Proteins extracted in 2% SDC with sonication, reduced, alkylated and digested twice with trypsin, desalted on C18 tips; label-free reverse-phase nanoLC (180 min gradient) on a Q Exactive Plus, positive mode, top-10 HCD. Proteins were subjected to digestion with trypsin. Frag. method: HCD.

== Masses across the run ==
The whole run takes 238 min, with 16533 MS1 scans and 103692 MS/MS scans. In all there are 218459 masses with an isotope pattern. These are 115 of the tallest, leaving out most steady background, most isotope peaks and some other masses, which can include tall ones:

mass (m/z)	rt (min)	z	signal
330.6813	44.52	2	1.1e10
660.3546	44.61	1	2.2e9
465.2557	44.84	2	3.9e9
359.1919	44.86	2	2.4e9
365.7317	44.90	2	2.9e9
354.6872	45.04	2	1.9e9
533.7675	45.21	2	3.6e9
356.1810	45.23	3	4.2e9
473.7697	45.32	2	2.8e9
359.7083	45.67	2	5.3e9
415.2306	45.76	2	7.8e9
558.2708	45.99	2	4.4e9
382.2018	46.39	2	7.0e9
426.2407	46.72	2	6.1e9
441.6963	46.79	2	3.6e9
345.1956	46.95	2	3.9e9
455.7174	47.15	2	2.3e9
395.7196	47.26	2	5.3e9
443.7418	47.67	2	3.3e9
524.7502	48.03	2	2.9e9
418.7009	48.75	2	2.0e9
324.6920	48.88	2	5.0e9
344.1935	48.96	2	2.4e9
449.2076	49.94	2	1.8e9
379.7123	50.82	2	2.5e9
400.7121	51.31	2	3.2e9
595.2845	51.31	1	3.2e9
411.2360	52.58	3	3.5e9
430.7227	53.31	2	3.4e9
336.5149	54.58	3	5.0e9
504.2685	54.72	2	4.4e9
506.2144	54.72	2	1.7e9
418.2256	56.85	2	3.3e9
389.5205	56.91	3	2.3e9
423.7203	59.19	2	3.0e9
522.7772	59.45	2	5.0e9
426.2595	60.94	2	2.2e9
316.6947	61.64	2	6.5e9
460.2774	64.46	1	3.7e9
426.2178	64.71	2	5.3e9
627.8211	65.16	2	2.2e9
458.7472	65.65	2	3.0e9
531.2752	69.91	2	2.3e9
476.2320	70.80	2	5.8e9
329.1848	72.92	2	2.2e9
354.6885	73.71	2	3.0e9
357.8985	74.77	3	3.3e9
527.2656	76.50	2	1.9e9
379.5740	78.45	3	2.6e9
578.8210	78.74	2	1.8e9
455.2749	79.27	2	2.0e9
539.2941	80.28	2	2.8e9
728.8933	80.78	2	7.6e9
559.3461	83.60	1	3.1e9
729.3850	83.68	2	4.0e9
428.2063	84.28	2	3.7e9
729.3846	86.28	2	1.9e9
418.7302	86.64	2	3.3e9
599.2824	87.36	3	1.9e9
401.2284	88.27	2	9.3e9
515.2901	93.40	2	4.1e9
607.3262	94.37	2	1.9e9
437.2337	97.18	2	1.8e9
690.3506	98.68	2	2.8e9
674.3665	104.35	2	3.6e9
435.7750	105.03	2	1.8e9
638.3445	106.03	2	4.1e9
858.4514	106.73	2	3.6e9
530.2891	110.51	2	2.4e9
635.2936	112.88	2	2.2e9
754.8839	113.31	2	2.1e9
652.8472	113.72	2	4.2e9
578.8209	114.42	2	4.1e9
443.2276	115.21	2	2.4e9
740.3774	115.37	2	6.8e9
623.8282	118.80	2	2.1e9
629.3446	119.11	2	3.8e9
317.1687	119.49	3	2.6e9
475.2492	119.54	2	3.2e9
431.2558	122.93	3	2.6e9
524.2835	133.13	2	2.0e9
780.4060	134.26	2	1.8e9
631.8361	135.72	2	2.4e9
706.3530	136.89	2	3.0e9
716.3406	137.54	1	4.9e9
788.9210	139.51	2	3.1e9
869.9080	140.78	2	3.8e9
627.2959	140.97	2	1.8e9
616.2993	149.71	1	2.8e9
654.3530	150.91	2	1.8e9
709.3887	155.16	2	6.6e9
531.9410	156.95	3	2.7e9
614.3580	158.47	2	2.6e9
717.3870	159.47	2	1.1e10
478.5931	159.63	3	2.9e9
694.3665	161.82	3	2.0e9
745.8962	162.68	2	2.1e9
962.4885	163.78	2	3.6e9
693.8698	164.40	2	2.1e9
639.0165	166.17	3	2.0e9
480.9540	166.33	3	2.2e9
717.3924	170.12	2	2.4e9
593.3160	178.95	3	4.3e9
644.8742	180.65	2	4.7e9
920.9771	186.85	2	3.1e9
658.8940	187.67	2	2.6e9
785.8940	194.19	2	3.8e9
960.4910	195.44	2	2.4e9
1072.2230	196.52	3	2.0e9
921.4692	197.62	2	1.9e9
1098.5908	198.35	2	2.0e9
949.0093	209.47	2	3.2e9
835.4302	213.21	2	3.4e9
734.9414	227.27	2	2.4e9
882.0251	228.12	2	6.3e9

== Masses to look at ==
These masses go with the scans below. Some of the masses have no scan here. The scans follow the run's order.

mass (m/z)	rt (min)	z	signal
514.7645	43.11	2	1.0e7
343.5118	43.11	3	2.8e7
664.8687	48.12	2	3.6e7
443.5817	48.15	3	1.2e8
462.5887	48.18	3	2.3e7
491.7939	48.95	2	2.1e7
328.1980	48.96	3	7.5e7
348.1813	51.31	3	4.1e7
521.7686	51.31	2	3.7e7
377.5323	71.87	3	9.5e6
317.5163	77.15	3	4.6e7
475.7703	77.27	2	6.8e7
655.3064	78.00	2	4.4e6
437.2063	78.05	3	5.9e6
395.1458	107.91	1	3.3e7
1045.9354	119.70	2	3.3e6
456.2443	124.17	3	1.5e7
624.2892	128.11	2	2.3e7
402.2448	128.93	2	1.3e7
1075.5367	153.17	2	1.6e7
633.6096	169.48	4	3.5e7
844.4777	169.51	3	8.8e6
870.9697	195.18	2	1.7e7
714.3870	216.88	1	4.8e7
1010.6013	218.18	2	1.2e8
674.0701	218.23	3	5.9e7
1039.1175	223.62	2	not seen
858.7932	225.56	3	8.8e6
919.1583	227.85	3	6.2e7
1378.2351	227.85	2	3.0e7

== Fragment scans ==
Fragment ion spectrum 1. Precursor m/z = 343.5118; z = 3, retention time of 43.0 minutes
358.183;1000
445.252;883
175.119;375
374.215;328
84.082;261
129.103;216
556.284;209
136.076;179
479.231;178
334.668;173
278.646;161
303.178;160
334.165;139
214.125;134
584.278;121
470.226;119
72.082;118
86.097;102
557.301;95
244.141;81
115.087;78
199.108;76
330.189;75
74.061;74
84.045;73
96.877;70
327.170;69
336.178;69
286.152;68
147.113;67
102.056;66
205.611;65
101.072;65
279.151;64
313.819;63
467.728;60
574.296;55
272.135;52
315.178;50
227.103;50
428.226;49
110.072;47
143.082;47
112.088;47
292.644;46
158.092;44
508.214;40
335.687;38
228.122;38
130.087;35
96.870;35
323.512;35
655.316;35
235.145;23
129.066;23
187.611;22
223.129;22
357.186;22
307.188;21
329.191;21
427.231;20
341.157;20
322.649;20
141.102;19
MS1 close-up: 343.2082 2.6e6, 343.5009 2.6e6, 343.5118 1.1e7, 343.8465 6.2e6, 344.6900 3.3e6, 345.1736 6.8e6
Potential peptides:
1) SRNPEAAQR - confident
Assigned peaks: 358.183: b3, 445.252: y4, 175.119: y1, 374.215: y3, 556.284: y5-H2O, 278.646: y5-H2O 2+, 303.178: y2, 584.278: b5, 244.141: b2, 115.087: internal AA-CO, 199.108: internal PE-CO, 330.189: a3, 84.045: immonium E-H2O, 327.170: y6-H2O 2+, 336.178: y6 2+, 286.152: y2-NH3, 102.056: immonium E, 101.072: immonium Q, 574.296: y5, 227.103: internal PE, 428.226: y4-NH3, 143.082: internal AA, 112.088: immonium R-NH3, 292.644: b5 2+, 158.092: y1-NH3, 228.122: b4 2+, 655.316: b6, 187.611: y3 2+, 223.129: y4 2+, 357.186: y3-NH3, 341.157: b3-NH3

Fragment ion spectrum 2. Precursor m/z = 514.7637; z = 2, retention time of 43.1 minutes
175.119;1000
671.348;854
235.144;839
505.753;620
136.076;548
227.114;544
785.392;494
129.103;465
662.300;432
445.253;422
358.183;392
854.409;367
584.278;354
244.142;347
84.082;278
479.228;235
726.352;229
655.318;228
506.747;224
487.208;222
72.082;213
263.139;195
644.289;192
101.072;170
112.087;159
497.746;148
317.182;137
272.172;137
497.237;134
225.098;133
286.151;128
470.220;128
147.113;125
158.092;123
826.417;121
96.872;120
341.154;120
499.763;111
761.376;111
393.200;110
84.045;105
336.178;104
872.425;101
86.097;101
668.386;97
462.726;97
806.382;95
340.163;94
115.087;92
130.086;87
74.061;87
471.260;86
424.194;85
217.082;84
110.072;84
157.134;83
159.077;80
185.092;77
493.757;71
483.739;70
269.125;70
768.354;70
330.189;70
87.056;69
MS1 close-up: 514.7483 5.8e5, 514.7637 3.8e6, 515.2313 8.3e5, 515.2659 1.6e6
Same neutral mass as scan 1, in a different charge state and at about the same time. Recurring here: scan 1's b2, b3, b5, b6, y1, y4 and y6 2+.
Potential peptides:
1) SRNPEAAQR - confident
Assigned peaks: 175.119: y1, 671.348: y6, 227.114: b2-NH3, 785.392: y7, 445.253: y4, 358.183: b3, 854.409: b8, 584.278: b5, 244.142: b2, 726.352: b7, 655.318: b6, 101.072: immonium Q, 112.087: immonium R-NH3, 497.237: internal PEAAQ, 286.151: y2-NH3, 158.092: y1-NH3, 826.417: a8, 341.154: b3-NH3, 393.200: y7 2+, 84.045: immonium E-H2O, 336.178: y6 2+, 330.189: a3, 87.056: immonium N

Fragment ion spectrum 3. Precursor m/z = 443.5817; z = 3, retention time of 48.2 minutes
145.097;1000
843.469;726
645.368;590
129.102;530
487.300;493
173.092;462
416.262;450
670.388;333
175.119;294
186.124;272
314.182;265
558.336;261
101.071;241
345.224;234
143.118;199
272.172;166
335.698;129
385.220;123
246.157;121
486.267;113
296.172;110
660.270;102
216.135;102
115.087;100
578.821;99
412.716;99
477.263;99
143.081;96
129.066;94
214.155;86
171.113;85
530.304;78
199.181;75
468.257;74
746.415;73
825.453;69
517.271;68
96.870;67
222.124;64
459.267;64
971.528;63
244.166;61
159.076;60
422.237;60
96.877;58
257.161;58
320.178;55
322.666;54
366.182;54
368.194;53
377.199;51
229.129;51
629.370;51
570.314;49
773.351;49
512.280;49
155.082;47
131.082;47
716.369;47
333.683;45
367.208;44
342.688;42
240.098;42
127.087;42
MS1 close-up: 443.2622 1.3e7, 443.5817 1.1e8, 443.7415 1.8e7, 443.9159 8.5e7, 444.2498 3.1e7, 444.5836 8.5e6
Potential peptides:
1) TAGKQPTSAAAVAR - confident
Assigned peaks: 145.097: a2, 843.469: y9, 645.368: y7, 487.300: y5, 173.092: b2, 416.262: y4, 175.119: y1, 186.124: internal GK, 314.182: y7-H2O 2+, 558.336: y6, 101.071: immonium Q, 345.224: y3, 143.118: internal AV-CO, 385.220: internal AGKQ, 246.157: y2, 486.267: b5, 115.087: internal AA-CO, 578.821: y12 2+, 412.716: b9-H2O 2+, 477.263: y10-H2O 2+, 143.081: internal AA, 129.066: internal AG, 171.113: internal AV, 468.257: b5-H2O, 746.415: y8, 825.453: y9-H2O, 971.528: y10, 159.076: internal SA, 422.237: y9 2+, 257.161: internal KQ, 377.199: b8-H2O 2+, 229.129: y2-NH3, 570.314: y12-NH3 2+, 155.082: b2-H2O, 131.082: internal SA-CO, 333.683: b7-H2O 2+, 342.688: b7 2+

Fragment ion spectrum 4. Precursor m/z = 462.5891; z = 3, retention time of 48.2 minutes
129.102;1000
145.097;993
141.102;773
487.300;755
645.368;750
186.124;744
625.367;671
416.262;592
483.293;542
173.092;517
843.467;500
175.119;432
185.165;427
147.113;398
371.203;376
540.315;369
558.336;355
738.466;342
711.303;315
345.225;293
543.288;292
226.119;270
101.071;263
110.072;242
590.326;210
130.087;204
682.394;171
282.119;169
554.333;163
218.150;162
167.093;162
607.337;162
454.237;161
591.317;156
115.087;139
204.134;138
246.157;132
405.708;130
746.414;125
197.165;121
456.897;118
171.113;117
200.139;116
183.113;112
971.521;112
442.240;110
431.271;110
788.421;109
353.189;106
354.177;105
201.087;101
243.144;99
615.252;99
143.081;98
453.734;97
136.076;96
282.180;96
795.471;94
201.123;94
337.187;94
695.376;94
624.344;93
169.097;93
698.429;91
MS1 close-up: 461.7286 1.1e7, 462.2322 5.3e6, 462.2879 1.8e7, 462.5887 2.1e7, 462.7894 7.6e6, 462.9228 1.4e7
Compared with scan 3, the neutral mass is about 57.02 Da heavier. Shared peaks include scan 3's y3, y4, y5, y6, y7, y8, y9 and y10. Moved by the same mass, divided by the ion's charge: that scan's b5 to 543.288, y12 2+ to 607.337.
Potential peptides:
1) TAGK(cam)QPTSAAAVAR - likely
Assigned peaks: 145.097: a2, 487.300: y5, 645.368: y7, 416.262: y4, 173.092: b2, 843.467: y9, 175.119: y1, 371.203: internal GK(cam)Q, 558.336: y6, 345.225: y3, 543.288: b5, 101.071: immonium Q, 607.337: y12 2+, 246.157: y2, 405.708: b8-H2O 2+, 746.414: y8, 971.521: y10, 442.240: internal AGK(cam)Q

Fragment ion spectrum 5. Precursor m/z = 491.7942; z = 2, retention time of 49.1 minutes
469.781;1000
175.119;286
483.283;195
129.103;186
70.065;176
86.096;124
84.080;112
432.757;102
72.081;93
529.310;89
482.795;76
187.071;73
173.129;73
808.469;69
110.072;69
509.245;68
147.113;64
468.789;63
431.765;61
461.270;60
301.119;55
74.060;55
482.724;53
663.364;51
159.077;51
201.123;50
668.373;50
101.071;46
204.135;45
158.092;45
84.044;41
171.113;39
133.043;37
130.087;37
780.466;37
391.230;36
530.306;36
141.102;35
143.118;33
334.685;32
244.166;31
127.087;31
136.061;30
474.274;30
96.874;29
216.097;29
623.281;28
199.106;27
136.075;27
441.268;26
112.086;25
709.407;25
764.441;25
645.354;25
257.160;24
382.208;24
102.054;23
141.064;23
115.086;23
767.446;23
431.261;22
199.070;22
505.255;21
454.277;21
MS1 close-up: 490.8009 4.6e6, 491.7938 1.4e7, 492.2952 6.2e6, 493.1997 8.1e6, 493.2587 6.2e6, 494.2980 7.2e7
Potential peptides:
1) TPVRPSAVR - confident
Assigned peaks: 175.119: y1, 483.283: parent-NH3 2+, 70.065: immonium P, 432.757: y8-NH3 2+, 72.081: immonium V, 529.310: y5, 808.469: b8, 74.060: a1, 158.092: y1-NH3, 171.113: a2, 199.106: b2, 441.268: y8 2+, 112.086: immonium R-NH3, 709.407: b7, 257.160: y2-NH3, 767.446: y7-NH3, 454.277: b4

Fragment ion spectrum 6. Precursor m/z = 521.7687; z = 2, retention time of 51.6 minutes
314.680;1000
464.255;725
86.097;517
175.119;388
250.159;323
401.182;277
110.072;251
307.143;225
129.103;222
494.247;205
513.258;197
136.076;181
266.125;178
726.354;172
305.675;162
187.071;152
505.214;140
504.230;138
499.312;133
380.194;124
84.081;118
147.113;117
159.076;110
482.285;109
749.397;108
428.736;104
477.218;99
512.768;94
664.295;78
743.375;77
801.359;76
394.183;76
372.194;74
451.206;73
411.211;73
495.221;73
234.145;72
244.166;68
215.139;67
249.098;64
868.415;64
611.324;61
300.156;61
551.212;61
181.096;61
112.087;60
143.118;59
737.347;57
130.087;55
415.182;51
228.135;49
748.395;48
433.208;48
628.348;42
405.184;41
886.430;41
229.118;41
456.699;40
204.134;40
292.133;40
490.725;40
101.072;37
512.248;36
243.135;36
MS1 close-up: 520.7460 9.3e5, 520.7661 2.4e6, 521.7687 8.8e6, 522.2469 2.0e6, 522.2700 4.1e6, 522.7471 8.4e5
Potential peptides:
1) DAIDEPARR - confident
Assigned peaks: 314.680: y5 2+, 464.255: y8 2+, 86.097: immonium L/I, 175.119: y1, 250.159: y4 2+, 513.258: parent-NH3 2+, 726.354: y6-NH3, 305.675: y5-H2O 2+, 187.071: b2, 499.312: y4, 159.076: a2, 482.285: y4-NH3, 428.736: y7 2+, 512.768: parent-H2O 2+, 743.375: y6, 372.194: y6 2+, 868.415: b8, 611.324: y5-NH3, 300.156: b3, 112.087: immonium R-NH3, 415.182: b4, 628.348: y5, 229.118: internal ID

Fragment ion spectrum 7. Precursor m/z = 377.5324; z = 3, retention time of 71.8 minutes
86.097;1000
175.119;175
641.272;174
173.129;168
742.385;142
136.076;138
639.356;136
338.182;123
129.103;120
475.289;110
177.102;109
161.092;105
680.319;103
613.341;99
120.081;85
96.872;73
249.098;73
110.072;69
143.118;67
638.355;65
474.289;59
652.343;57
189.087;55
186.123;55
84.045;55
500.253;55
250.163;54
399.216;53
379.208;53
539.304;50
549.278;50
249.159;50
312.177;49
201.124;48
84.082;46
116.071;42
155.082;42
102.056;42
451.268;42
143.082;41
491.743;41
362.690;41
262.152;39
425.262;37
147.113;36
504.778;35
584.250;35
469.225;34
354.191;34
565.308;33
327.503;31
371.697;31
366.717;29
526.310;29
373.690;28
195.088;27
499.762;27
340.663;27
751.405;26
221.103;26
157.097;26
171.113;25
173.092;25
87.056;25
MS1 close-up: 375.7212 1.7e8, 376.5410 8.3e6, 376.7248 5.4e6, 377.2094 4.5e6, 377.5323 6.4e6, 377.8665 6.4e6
Potential peptides:
1) TSSIESTLHR - confident
Assigned peaks: 86.097: immonium L/I, 175.119: y1, 742.385: y6, 161.092: a2, 613.341: y5, 110.072: immonium H, 189.087: b2, 84.045: immonium E-H2O, 312.177: y2, 102.056: immonium E, 362.690: y6-H2O 2+, 425.262: y3, 371.697: y6 2+, 526.310: y4

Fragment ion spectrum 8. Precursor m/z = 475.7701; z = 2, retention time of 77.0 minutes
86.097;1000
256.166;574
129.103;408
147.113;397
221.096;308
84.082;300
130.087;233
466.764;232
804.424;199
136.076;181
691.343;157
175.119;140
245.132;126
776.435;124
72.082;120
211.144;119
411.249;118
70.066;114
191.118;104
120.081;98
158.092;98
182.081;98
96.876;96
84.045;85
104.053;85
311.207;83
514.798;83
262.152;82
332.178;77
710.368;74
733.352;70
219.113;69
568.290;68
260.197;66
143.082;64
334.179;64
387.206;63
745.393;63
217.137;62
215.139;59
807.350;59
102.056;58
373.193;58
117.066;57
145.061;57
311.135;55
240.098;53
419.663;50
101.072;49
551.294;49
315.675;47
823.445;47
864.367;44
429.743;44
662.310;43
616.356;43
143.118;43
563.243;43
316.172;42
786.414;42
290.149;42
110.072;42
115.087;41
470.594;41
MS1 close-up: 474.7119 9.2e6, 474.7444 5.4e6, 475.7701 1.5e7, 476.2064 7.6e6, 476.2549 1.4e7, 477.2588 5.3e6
Potential peptides:
1) ELREYLK - probable
Assigned peaks: 86.097: immonium L/I, 129.103: y1-H2O, 147.113: y1, 84.082: immonium K-NH3, 130.087: y1-NH3, 466.764: parent-H2O 2+, 804.424: b6, 136.076: immonium Y, 691.343: b5, 776.435: a6, 411.249: y6 2+, 84.045: immonium E-H2O, 260.197: y2, 215.139: a2, 102.056: a1, 786.414: b6-H2O

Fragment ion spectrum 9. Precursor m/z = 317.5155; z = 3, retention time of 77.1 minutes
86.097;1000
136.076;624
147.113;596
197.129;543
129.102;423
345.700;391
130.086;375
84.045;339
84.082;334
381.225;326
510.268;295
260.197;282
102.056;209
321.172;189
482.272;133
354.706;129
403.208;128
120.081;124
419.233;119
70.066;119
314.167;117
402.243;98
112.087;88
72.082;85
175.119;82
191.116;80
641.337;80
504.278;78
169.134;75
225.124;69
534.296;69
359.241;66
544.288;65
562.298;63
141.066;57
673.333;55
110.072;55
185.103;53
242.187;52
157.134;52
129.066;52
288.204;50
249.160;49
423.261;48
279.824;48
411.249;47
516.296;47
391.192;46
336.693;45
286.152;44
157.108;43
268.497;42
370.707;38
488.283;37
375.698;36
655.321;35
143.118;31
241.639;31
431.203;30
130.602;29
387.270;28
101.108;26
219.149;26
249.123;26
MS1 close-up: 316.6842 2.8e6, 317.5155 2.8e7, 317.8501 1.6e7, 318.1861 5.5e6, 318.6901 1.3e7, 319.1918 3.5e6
The same neutral mass as scan 8, at another charge and at about the same time. Shared peaks include scan 8's y1, y2 and y6 2+.
Potential peptides:
1) ELREYLK - confident
Assigned peaks: 86.097: immonium L/I, 136.076: immonium Y, 147.113: y1, 129.102: y1-H2O, 345.700: y5-H2O 2+, 130.086: y1-NH3, 84.045: immonium E-H2O, 84.082: immonium K-NH3, 381.225: b3-H2O, 510.268: b4-H2O, 260.197: y2, 102.056: a1, 354.706: y5 2+, 402.243: y6-H2O 2+, 112.087: immonium R-NH3, 191.116: b3-H2O 2+, 225.124: b2-H2O, 534.296: y4-H2O, 562.298: internal LREY, 673.333: b5-H2O, 242.187: y2-H2O, 423.261: y3, 411.249: y6 2+, 286.152: internal RE, 130.602: y2 2+, 101.108: immonium K

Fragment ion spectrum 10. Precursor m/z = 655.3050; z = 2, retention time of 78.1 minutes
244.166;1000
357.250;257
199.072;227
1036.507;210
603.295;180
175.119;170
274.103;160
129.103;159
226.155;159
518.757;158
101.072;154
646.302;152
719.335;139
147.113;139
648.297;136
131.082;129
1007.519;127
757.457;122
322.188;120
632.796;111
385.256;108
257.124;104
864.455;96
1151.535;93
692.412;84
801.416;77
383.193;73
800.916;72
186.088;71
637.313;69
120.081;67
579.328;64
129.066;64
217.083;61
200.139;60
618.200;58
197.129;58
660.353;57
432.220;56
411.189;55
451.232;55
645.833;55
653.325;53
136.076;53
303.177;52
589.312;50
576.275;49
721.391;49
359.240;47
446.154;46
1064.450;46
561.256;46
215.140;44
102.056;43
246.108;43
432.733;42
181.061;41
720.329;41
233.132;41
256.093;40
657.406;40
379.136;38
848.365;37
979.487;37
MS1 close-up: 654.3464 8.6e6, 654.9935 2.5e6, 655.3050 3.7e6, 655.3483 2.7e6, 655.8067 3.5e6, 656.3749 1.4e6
Potential peptides:
1) (cam)-TDGDGDIKEFR - probable
Assigned peaks: 1036.507: y9, 175.119: y1, 274.103: b2, 518.757: y9 2+, 646.302: parent-H2O 2+, 131.082: a1, 322.188: y2, 864.455: y7, 1151.535: y10, 692.412: y5, 120.081: immonium F, 579.328: y4, 618.200: b6, 451.232: y3, 576.275: y10 2+, 446.154: b4, 102.056: immonium E, 246.108: a2, 432.733: y7 2+, 256.093: b2-H2O, 979.487: y8

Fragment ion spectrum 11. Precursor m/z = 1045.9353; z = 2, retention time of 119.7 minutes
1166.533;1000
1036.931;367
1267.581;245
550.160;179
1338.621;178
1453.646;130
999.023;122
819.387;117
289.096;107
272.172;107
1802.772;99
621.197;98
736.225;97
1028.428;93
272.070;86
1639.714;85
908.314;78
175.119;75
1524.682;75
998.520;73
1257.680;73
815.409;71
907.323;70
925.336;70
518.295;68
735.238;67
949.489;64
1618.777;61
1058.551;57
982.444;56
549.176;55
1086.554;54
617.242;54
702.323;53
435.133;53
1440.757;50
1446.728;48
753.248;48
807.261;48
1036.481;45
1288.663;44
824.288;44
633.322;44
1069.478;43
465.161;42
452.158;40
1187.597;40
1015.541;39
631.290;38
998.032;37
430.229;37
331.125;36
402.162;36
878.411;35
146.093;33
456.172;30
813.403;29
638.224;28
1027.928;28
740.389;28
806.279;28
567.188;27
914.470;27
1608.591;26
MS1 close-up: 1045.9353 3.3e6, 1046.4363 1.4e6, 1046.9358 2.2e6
Potential peptides:
1) QC(cam)YDADATPSYGEDTLER - confident
Assigned peaks: 1166.533: y10, 1036.931: parent-H2O 2+, 1267.581: y11, 550.160: b4-NH3, 1338.621: y12, 1453.646: y13, 819.387: y7, 289.096: b2, 1802.772: y16, 621.197: b5-NH3, 736.225: b6-NH3, 272.070: b2-NH3, 1639.714: y15, 908.314: b8-NH3, 175.119: y1, 1524.682: y14, 907.323: b8-H2O, 925.336: b8, 518.295: y4, 735.238: b6-H2O, 982.444: y8, 549.176: b4-H2O, 435.133: b3-NH3, 753.248: b6, 807.261: b7-NH3, 824.288: b7, 633.322: y5, 1069.478: y9, 465.161: internal YDAD, 452.158: b3, 638.224: b5, 806.279: b7-H2O, 567.188: b4

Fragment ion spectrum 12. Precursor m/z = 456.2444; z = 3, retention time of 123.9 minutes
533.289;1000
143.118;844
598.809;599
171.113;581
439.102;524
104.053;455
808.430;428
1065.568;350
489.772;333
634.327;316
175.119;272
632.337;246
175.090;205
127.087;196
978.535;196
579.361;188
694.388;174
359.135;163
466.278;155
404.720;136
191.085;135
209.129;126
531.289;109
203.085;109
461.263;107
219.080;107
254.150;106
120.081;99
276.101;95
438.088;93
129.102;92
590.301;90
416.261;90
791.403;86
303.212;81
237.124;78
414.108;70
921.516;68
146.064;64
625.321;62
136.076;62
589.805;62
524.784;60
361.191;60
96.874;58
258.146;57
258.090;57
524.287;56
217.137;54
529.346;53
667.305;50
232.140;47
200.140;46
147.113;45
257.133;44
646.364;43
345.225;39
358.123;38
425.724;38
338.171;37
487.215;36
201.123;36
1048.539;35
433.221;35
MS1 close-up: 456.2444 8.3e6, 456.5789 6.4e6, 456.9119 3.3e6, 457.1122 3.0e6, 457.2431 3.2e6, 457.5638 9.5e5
Potential peptides:
1) VAMSGLNDLYKR - confident
Assigned peaks: 533.289: y9 2+, 143.118: a2, 598.809: y10 2+, 171.113: b2, 104.053: immonium M, 808.430: y6, 1065.568: y9, 489.772: y8 2+, 634.327: y11 2+, 175.119: y1, 175.090: internal AM-CO, 978.535: y8, 579.361: y4, 694.388: y5, 466.278: y3, 404.720: y6 2+, 191.085: internal MS-CO, 203.085: internal AM, 461.263: y7 2+, 219.080: internal MS, 276.101: internal MSG, 590.301: y10-NH3 2+, 791.403: y6-NH3, 303.212: y2, 921.516: y7, 625.321: y11-H2O 2+, 136.076: immonium Y, 589.805: y10-H2O 2+, 524.784: y9-H2O 2+ M+1, 258.146: internal SGL, 258.090: internal MSG-H2O, 524.287: y9-H2O 2+, 1048.539: y9-NH3

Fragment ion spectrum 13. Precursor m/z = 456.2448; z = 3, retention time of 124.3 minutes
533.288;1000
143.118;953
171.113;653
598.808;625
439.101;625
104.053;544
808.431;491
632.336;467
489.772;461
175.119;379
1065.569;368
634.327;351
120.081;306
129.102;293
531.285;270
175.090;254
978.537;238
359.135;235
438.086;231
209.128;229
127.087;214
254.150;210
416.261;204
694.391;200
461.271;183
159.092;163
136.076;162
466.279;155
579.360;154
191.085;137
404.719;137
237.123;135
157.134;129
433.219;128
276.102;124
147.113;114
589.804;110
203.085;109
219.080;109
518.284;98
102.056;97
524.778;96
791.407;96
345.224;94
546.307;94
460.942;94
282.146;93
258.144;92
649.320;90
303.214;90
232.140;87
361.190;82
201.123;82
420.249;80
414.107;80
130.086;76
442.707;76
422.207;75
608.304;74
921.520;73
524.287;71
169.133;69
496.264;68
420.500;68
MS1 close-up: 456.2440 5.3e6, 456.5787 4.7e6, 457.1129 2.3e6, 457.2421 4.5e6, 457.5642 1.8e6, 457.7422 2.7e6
The same precursor as scan 12 and at about the same time. Recurring here: that scan's y6 2+, y7, y8, y8 2+, y9, y9 2+, y10 2+ and y11 2+.
Potential peptides:
1) VAMSGLNDLYKR - confident
Assigned peaks: 533.288: y9 2+, 143.118: a2, 171.113: b2, 598.808: y10 2+, 104.053: immonium M, 808.431: y6, 489.772: y8 2+, 175.119: y1, 1065.569: y9, 634.327: y11 2+, 175.090: internal AM-CO, 978.537: y8, 694.391: y5, 136.076: immonium Y, 466.279: y3, 579.360: y4, 191.085: internal MS-CO, 404.719: y6 2+, 276.102: internal MSG, 589.804: y10-H2O 2+, 203.085: internal AM, 219.080: internal MS, 524.778: y9-NH3 2+, 791.407: y6-NH3, 258.144: internal SGL, 303.214: y2, 921.520: y7, 524.287: y9-H2O 2+

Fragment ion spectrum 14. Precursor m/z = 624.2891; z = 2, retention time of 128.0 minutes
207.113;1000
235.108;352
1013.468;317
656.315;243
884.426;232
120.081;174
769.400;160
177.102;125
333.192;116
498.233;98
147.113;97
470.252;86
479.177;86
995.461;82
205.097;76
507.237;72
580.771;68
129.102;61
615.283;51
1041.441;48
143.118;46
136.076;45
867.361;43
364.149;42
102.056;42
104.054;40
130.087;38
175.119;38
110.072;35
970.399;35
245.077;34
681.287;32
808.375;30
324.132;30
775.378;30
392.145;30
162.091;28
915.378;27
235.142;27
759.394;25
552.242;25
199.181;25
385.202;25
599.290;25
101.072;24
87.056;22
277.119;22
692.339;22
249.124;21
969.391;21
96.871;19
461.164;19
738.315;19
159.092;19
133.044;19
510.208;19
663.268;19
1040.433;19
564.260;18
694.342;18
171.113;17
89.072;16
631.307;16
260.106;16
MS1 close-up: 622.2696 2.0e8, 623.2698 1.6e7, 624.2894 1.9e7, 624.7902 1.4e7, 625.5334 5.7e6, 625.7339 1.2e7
Potential peptides:
1) SFEDLGEHWK - confident
Assigned peaks: 207.113: a2, 235.108: b2, 1013.468: y8, 656.315: y5, 884.426: y7, 120.081: immonium F, 769.400: y6, 333.192: y2, 498.233: y8-H2O 2+, 147.113: y1, 470.252: y3, 479.177: b4, 995.461: y8-H2O, 507.237: y8 2+, 580.771: y9 2+, 129.102: y1-H2O, 615.283: parent-H2O 2+, 143.118: internal LG-CO, 364.149: b3, 102.056: immonium E, 130.087: y1-NH3, 110.072: immonium H, 245.077: internal ED, 324.132: internal GEH, 392.145: internal FED, 915.378: b8, 385.202: y6 2+, 599.290: y4, 277.119: internal FE, 249.124: internal FE-CO, 461.164: b4-H2O, 159.092: immonium W, 510.208: internal GEHW, 171.113: internal LG

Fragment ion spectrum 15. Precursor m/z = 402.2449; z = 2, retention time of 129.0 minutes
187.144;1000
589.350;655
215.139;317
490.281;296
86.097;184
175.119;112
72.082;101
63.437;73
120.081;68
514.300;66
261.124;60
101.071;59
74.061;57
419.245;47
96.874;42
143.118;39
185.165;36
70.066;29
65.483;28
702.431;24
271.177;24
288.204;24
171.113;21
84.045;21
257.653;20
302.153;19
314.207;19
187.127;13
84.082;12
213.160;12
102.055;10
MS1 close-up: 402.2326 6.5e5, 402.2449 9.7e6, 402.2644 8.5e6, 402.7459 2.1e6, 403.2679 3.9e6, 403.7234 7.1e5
Potential peptides:
1) TLVAMLR - confident
Assigned peaks: 187.144: a2, 589.350: y5, 215.139: b2, 490.281: y4, 86.097: immonium L/I, 175.119: y1, 72.082: immonium V, 74.061: a1, 419.245: y3, 143.118: internal VA-CO, 185.165: internal LV-CO, 702.431: y6, 271.177: y2-NH3, 288.204: y2, 171.113: internal VA, 302.153: internal VAM, 314.207: b3, 213.160: internal LV

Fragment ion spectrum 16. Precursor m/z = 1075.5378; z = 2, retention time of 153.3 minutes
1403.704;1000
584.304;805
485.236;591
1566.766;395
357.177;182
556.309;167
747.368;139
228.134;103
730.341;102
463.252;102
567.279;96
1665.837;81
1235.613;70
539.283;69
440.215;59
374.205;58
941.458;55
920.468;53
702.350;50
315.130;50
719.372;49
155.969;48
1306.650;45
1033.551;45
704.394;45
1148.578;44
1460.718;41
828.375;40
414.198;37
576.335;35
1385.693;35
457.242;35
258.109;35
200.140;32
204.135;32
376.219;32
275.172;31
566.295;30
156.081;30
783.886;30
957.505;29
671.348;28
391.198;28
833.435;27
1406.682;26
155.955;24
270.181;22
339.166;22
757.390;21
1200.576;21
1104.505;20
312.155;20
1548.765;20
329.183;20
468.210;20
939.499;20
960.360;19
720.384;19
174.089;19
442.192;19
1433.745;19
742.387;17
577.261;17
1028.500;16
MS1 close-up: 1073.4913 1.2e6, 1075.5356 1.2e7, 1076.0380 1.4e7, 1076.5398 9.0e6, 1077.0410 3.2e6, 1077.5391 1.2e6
Potential peptides:
1) (cam)-LGEQVYPASDLSEQISTAGK - possible
Assigned peaks: 1403.704: y14, 584.304: b5, 485.236: b4, 1566.766: y15, 357.177: b3, 556.309: a5, 747.368: b6, 228.134: b2, 730.341: b6-NH3, 463.252: y5, 567.279: b5-NH3, 1665.837: y16, 1235.613: y12, 920.468: y9, 702.350: y14 2+, 315.130: internal GEQ, 719.372: a6, 1306.650: y13, 1033.551: y10, 704.394: y7, 1148.578: y11, 414.198: internal GEQV, 576.335: y6, 1385.693: y14-H2O, 457.242: a4, 258.109: internal EQ, 200.140: a2, 204.135: y2, 376.219: y4, 275.172: y3, 566.295: b5-H2O, 783.886: y15 2+, 391.198: internal QVY, 833.435: y8, 339.166: b3-H2O, 1548.765: y15-H2O, 329.183: a3, 468.210: b4-NH3

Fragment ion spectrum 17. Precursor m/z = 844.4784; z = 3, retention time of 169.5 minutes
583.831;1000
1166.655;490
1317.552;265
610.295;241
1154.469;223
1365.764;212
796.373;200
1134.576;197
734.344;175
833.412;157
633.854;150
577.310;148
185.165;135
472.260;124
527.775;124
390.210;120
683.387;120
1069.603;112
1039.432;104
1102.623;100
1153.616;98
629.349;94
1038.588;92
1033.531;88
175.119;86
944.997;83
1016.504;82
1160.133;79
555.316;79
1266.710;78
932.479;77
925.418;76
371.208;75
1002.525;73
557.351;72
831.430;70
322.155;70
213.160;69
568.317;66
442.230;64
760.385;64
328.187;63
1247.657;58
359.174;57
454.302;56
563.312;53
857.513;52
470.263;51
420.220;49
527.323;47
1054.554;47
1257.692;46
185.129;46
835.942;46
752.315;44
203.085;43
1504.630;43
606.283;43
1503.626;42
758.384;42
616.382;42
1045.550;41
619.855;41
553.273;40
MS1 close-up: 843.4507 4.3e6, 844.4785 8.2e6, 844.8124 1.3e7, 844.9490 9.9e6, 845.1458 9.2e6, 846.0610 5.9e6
Potential peptides:
1) LVDPVGQHAHVLVPPDQLSLAIGR - probable
Assigned peaks: 583.831: y11 2+, 1166.655: y11, 1365.764: b13, 633.854: b12 2+, 577.310: b11 2+, 185.165: a2, 527.775: b10 2+, 683.387: b13 2+, 1069.603: y10, 1102.623: y21 2+, 1153.616: b11, 175.119: y1, 1160.133: y22 2+, 1266.710: b12, 213.160: b2, 328.187: b3, 857.513: y8, 1054.554: b10, 185.129: internal LA, 616.382: y6

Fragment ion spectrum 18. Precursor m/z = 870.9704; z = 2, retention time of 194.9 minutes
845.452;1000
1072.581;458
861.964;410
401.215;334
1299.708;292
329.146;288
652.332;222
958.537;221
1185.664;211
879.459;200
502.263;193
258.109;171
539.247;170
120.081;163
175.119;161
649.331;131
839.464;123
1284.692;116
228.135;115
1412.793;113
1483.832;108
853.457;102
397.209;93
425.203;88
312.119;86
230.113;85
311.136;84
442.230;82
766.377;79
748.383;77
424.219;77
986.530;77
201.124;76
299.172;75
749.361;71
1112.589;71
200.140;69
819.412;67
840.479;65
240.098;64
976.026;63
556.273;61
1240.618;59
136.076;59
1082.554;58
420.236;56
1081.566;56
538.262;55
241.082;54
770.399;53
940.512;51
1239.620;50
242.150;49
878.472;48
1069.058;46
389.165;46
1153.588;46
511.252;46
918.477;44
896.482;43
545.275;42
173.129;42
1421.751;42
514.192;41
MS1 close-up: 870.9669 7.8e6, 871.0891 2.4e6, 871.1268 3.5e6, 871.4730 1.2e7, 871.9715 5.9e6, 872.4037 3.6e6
Potential peptides:
1) QEALNLNLPVFTPER - confident
Assigned peaks: 845.452: y7, 1072.581: y9, 861.964: parent-H2O 2+, 401.215: y3, 1299.708: y11, 329.146: b3, 652.332: b6-NH3, 958.537: y8, 1185.664: y10, 879.459: b8-NH3, 502.263: y4, 258.109: b2, 539.247: b5-NH3, 120.081: immonium F, 175.119: y1, 649.331: y5, 228.135: internal LN, 1412.793: y12, 1483.832: y13, 425.203: b4-NH3, 312.119: b3-NH3, 230.113: a2, 311.136: b3-H2O, 442.230: b4, 766.377: b7-NH3, 424.219: b4-H2O, 299.172: internal ALN, 200.140: internal LN-CO, 240.098: b2-H2O, 556.273: b5, 538.262: b5-H2O, 241.082: b2-NH3, 878.472: b8-H2O, 896.482: b8

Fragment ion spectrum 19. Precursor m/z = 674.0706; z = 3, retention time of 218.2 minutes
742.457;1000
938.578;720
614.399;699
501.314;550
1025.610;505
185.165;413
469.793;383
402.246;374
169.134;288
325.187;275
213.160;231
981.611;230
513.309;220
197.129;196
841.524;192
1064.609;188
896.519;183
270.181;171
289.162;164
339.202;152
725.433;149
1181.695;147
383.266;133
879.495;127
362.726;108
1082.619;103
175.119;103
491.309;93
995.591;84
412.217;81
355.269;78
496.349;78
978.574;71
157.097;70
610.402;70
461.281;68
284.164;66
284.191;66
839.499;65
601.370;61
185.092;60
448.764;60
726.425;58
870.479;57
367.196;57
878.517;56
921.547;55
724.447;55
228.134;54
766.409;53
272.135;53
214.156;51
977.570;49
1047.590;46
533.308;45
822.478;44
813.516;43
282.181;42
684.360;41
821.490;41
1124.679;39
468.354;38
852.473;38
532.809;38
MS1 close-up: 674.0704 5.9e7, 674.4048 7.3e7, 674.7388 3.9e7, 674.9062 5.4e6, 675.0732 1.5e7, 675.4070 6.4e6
Potential peptides:
1) VIGLLNTQGVSPVQLVLNR - confident
Assigned peaks: 742.457: y6, 938.578: y8, 614.399: y5, 501.314: y4, 1025.610: y9, 185.165: a2, 469.793: y8 2+, 402.246: y3, 169.134: internal PV-CO, 325.187: internal PVQ, 213.160: b2, 513.309: y9 2+, 197.129: internal PV, 841.524: y7, 1064.609: b11-H2O, 896.519: b9, 270.181: b3, 289.162: y2, 725.433: y6-NH3, 1181.695: y11, 383.266: b4, 879.495: b9-NH3, 1082.619: b11, 175.119: y1, 995.591: b10, 412.217: internal SPVQ, 355.269: a4, 496.349: b5, 157.097: internal GV, 461.281: y8-NH3 2+, 839.499: b8, 185.092: internal SP, 878.517: b9-H2O, 921.547: y8-NH3, 228.134: internal LN, 272.135: y2-NH3, 977.570: b10-H2O, 822.478: b8-NH3, 821.490: b8-H2O, 1124.679: y10, 468.354: a5

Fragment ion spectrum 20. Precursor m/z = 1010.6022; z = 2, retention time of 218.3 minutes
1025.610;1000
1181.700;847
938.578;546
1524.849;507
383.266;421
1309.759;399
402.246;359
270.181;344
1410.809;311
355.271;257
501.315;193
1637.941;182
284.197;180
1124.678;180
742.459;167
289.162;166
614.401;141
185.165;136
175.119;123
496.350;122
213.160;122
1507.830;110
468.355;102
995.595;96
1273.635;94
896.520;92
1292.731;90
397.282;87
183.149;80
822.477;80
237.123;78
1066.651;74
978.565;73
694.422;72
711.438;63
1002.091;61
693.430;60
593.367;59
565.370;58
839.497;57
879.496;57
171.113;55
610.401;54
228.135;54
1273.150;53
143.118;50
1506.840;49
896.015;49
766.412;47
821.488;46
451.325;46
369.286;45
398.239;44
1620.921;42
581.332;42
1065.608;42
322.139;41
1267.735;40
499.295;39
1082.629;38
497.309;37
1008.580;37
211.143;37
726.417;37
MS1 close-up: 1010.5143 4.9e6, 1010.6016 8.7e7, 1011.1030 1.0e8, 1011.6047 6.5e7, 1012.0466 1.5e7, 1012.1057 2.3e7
The same neutral mass as scan 19, at another charge and at about the same time. Shared peaks include scan 19's y3, y4, y5, y6, y8, y9, y10 and y11.
Potential peptides:
1) VIGLLNTQGVSPVQLVLNR - confident
Assigned peaks: 1025.610: y9, 1181.700: y11, 938.578: y8, 1524.849: y14, 383.266: b4, 1309.759: y12, 402.246: y3, 270.181: b3, 1410.809: y13, 355.271: a4, 501.315: y4, 1637.941: y15, 284.197: internal IGL, 1124.678: y10, 742.459: y6, 289.162: y2, 614.401: y5, 185.165: a2, 175.119: y1, 496.350: b5, 213.160: b2, 1507.830: y14-NH3, 468.355: a5, 995.595: b10, 896.520: b9, 1292.731: y12-NH3, 397.282: internal IGLL, 822.477: b8-NH3, 978.565: b10-NH3, 711.438: b7, 1002.091: parent-NH3 2+, 693.430: b7-H2O, 593.367: b6-NH3, 839.497: b8, 879.496: b9-NH3, 171.113: internal IG, 228.135: internal LN, 143.118: internal IG-CO, 1506.840: y14-H2O, 896.015: y17-NH3 2+, 821.488: b8-H2O, 398.239: internal GLLN, 1620.921: y15-NH3, 1082.629: b11, 1008.580: y9-NH3

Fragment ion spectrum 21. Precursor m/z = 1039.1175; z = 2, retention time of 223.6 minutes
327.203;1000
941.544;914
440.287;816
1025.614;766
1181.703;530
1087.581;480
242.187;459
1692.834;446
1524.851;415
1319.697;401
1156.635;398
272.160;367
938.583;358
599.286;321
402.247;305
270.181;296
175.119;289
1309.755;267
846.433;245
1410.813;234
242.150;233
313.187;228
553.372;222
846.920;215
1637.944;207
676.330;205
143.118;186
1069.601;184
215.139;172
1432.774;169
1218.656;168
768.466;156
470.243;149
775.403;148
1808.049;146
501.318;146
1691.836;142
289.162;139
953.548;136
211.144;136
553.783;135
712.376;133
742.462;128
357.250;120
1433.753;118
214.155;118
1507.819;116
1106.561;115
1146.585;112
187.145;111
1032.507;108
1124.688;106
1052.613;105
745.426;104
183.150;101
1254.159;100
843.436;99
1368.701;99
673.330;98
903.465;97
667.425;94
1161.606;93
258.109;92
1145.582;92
Compared with scan 19, the neutral mass is about 57.03 Da heavier. Shared peaks include that scan's y2, y3, y4, y6, y8, y9, y10 and y11. Moved by the same mass: that scan's b3 to 327.203, b4 to 440.287, b5 to 553.372, b9 to 953.548, b10 to 1052.613.
Potential peptides:
1) (cam)-VIGLLNTQGVSPVQLVLNR - likely
Assigned peaks: 327.203: b3, 440.287: b4, 1025.614: y9, 1181.703: y11, 242.187: a2, 1524.851: y14, 938.583: y8, 402.247: y3, 270.181: b2, 175.119: y1, 1309.755: y12, 1410.813: y13, 242.150: internal QL, 553.372: b5, 1637.944: y15, 768.466: b7, 1808.049: y17, 501.318: y4, 289.162: y2, 953.548: b9, 742.462: y6, 214.155: internal QL-CO, 1507.819: y14-NH3, 1124.688: y10, 1052.613: b10, 667.425: b6

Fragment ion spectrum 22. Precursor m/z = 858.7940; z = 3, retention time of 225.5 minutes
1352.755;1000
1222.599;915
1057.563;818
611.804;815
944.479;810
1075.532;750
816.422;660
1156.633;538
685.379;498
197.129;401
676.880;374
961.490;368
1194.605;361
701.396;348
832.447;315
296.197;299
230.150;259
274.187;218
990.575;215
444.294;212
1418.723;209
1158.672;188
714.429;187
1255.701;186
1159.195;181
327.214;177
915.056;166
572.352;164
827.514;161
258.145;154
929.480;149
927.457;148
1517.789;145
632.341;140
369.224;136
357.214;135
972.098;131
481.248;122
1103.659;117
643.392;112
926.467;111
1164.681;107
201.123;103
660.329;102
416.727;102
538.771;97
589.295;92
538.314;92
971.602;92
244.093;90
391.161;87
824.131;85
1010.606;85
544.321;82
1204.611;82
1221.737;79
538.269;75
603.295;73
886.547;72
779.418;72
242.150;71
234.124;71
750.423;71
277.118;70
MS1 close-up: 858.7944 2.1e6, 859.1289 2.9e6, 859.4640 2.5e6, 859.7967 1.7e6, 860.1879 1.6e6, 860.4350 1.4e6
Potential peptides:
1) (cam)-RLPNFFENFPVVLQDEQGIVR - unlikely
Assigned peaks: 1352.755: y12, 1222.599: b9, 1057.563: y9, 611.804: b9 2+, 944.479: y8, 1075.532: b8, 816.422: y7, 1156.633: y10, 685.379: b5, 197.129: internal PV, 676.880: y12 2+, 961.490: b7, 1194.605: a9, 701.396: y6, 832.447: b6, 296.197: internal PVV, 274.187: y2, 444.294: y4, 1418.723: b11, 1255.701: y11, 327.214: b2, 572.352: y5, 927.457: y8-NH3, 1517.789: b12, 481.248: b7 2+, 926.467: y8-H2O, 660.329: b10 2+, 416.727: b6 2+, 538.771: b8 2+ M+1, 538.314: b4, 244.093: internal EN, 391.161: internal FEN, 538.269: b8 2+, 603.295: b9-NH3 2+, 242.150: internal LQ, 277.118: internal FE

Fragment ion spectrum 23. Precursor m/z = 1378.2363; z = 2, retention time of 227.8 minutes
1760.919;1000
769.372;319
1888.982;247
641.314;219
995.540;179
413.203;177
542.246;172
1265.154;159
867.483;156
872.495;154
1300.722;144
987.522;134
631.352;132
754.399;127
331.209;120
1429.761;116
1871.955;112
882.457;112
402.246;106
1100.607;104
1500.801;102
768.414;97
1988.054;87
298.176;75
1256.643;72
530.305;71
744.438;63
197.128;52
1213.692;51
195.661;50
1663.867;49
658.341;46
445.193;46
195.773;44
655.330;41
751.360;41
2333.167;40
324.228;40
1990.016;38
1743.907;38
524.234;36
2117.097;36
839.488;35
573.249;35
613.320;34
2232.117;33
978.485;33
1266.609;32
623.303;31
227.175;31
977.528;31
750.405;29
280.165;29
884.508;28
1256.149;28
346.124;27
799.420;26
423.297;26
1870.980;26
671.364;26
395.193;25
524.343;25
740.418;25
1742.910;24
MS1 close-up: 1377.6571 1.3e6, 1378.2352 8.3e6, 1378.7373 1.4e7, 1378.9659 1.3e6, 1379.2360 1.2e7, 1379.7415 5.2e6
Potential peptides:
1) LLPVTDEVQPYAESLLDQLTQAGVR - confident
Assigned peaks: 1760.919: y16, 1888.982: y17, 641.314: internal PVTDEV, 995.540: b9, 413.203: internal PVTD, 542.246: internal PVTDE, 1265.154: y23 2+, 867.483: b8, 872.495: y8, 1300.722: y12, 987.522: y9, 631.352: y6, 331.209: y3, 1429.761: y13, 1871.955: y17-NH3, 402.246: y4, 1100.607: y10, 1500.801: y14, 768.414: b7, 1988.054: y18, 298.176: internal PVT, 1256.643: y23-NH3 2+, 530.305: y5, 744.438: y7, 197.128: internal PV, 1213.692: y11, 1663.867: y15, 445.193: internal VTDE, 2333.167: y21, 324.228: b3, 1743.907: y16-NH3, 2117.097: y19, 839.488: a8, 2232.117: y20, 227.175: b2, 977.528: b9-H2O, 750.405: b7-H2O, 280.165: internal PVT-H2O, 1256.149: y23-H2O 2+, 346.124: internal TDE, 423.297: b4, 1870.980: y17-H2O, 524.343: b5, 740.418: a7, 1742.910: y16-H2O

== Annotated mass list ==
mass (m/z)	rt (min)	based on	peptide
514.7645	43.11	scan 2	SRNPEAAQR
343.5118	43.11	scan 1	SRNPEAAQR
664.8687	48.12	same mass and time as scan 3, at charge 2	TAGKQPTSAAAVAR
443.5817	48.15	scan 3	TAGKQPTSAAAVAR
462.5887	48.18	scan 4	TAGK(cam)QPTSAAAVAR (uncertain)
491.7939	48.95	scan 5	TPVRPSAVR
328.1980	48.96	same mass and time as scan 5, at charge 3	TPVRPSAVR
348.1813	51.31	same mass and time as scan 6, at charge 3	DAIDEPARR
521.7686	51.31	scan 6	DAIDEPARR
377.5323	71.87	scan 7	TSSIESTLHR
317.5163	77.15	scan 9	ELREYLK
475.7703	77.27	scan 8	ELREYLK
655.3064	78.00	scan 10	(cam)-TDGDGDIKEFR
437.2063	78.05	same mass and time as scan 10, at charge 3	(cam)-TDGDGDIKEFR
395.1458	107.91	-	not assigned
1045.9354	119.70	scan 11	QC(cam)YDADATPSYGEDTLER
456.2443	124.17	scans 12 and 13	VAMSGLNDLYKR
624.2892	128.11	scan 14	SFEDLGEHWK
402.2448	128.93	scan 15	TLVAMLR
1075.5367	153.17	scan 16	(cam)-LGEQVYPASDLSEQISTAGK (uncertain)
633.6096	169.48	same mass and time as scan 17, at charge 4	LVDPVGQHAHVLVPPDQLSLAIGR
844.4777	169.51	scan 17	LVDPVGQHAHVLVPPDQLSLAIGR
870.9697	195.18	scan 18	QEALNLNLPVFTPER
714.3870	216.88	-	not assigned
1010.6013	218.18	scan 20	VIGLLNTQGVSPVQLVLNR
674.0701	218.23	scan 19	VIGLLNTQGVSPVQLVLNR
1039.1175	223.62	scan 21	(cam)-VIGLLNTQGVSPVQLVLNR (uncertain)
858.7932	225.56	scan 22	(cam)-RLPNFFENFPVVLQDEQGIVR (only a guess)
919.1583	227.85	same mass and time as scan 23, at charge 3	LLPVTDEVQPYAESLLDQLTQAGVR
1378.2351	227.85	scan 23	LLPVTDEVQPYAESLLDQLTQAGVR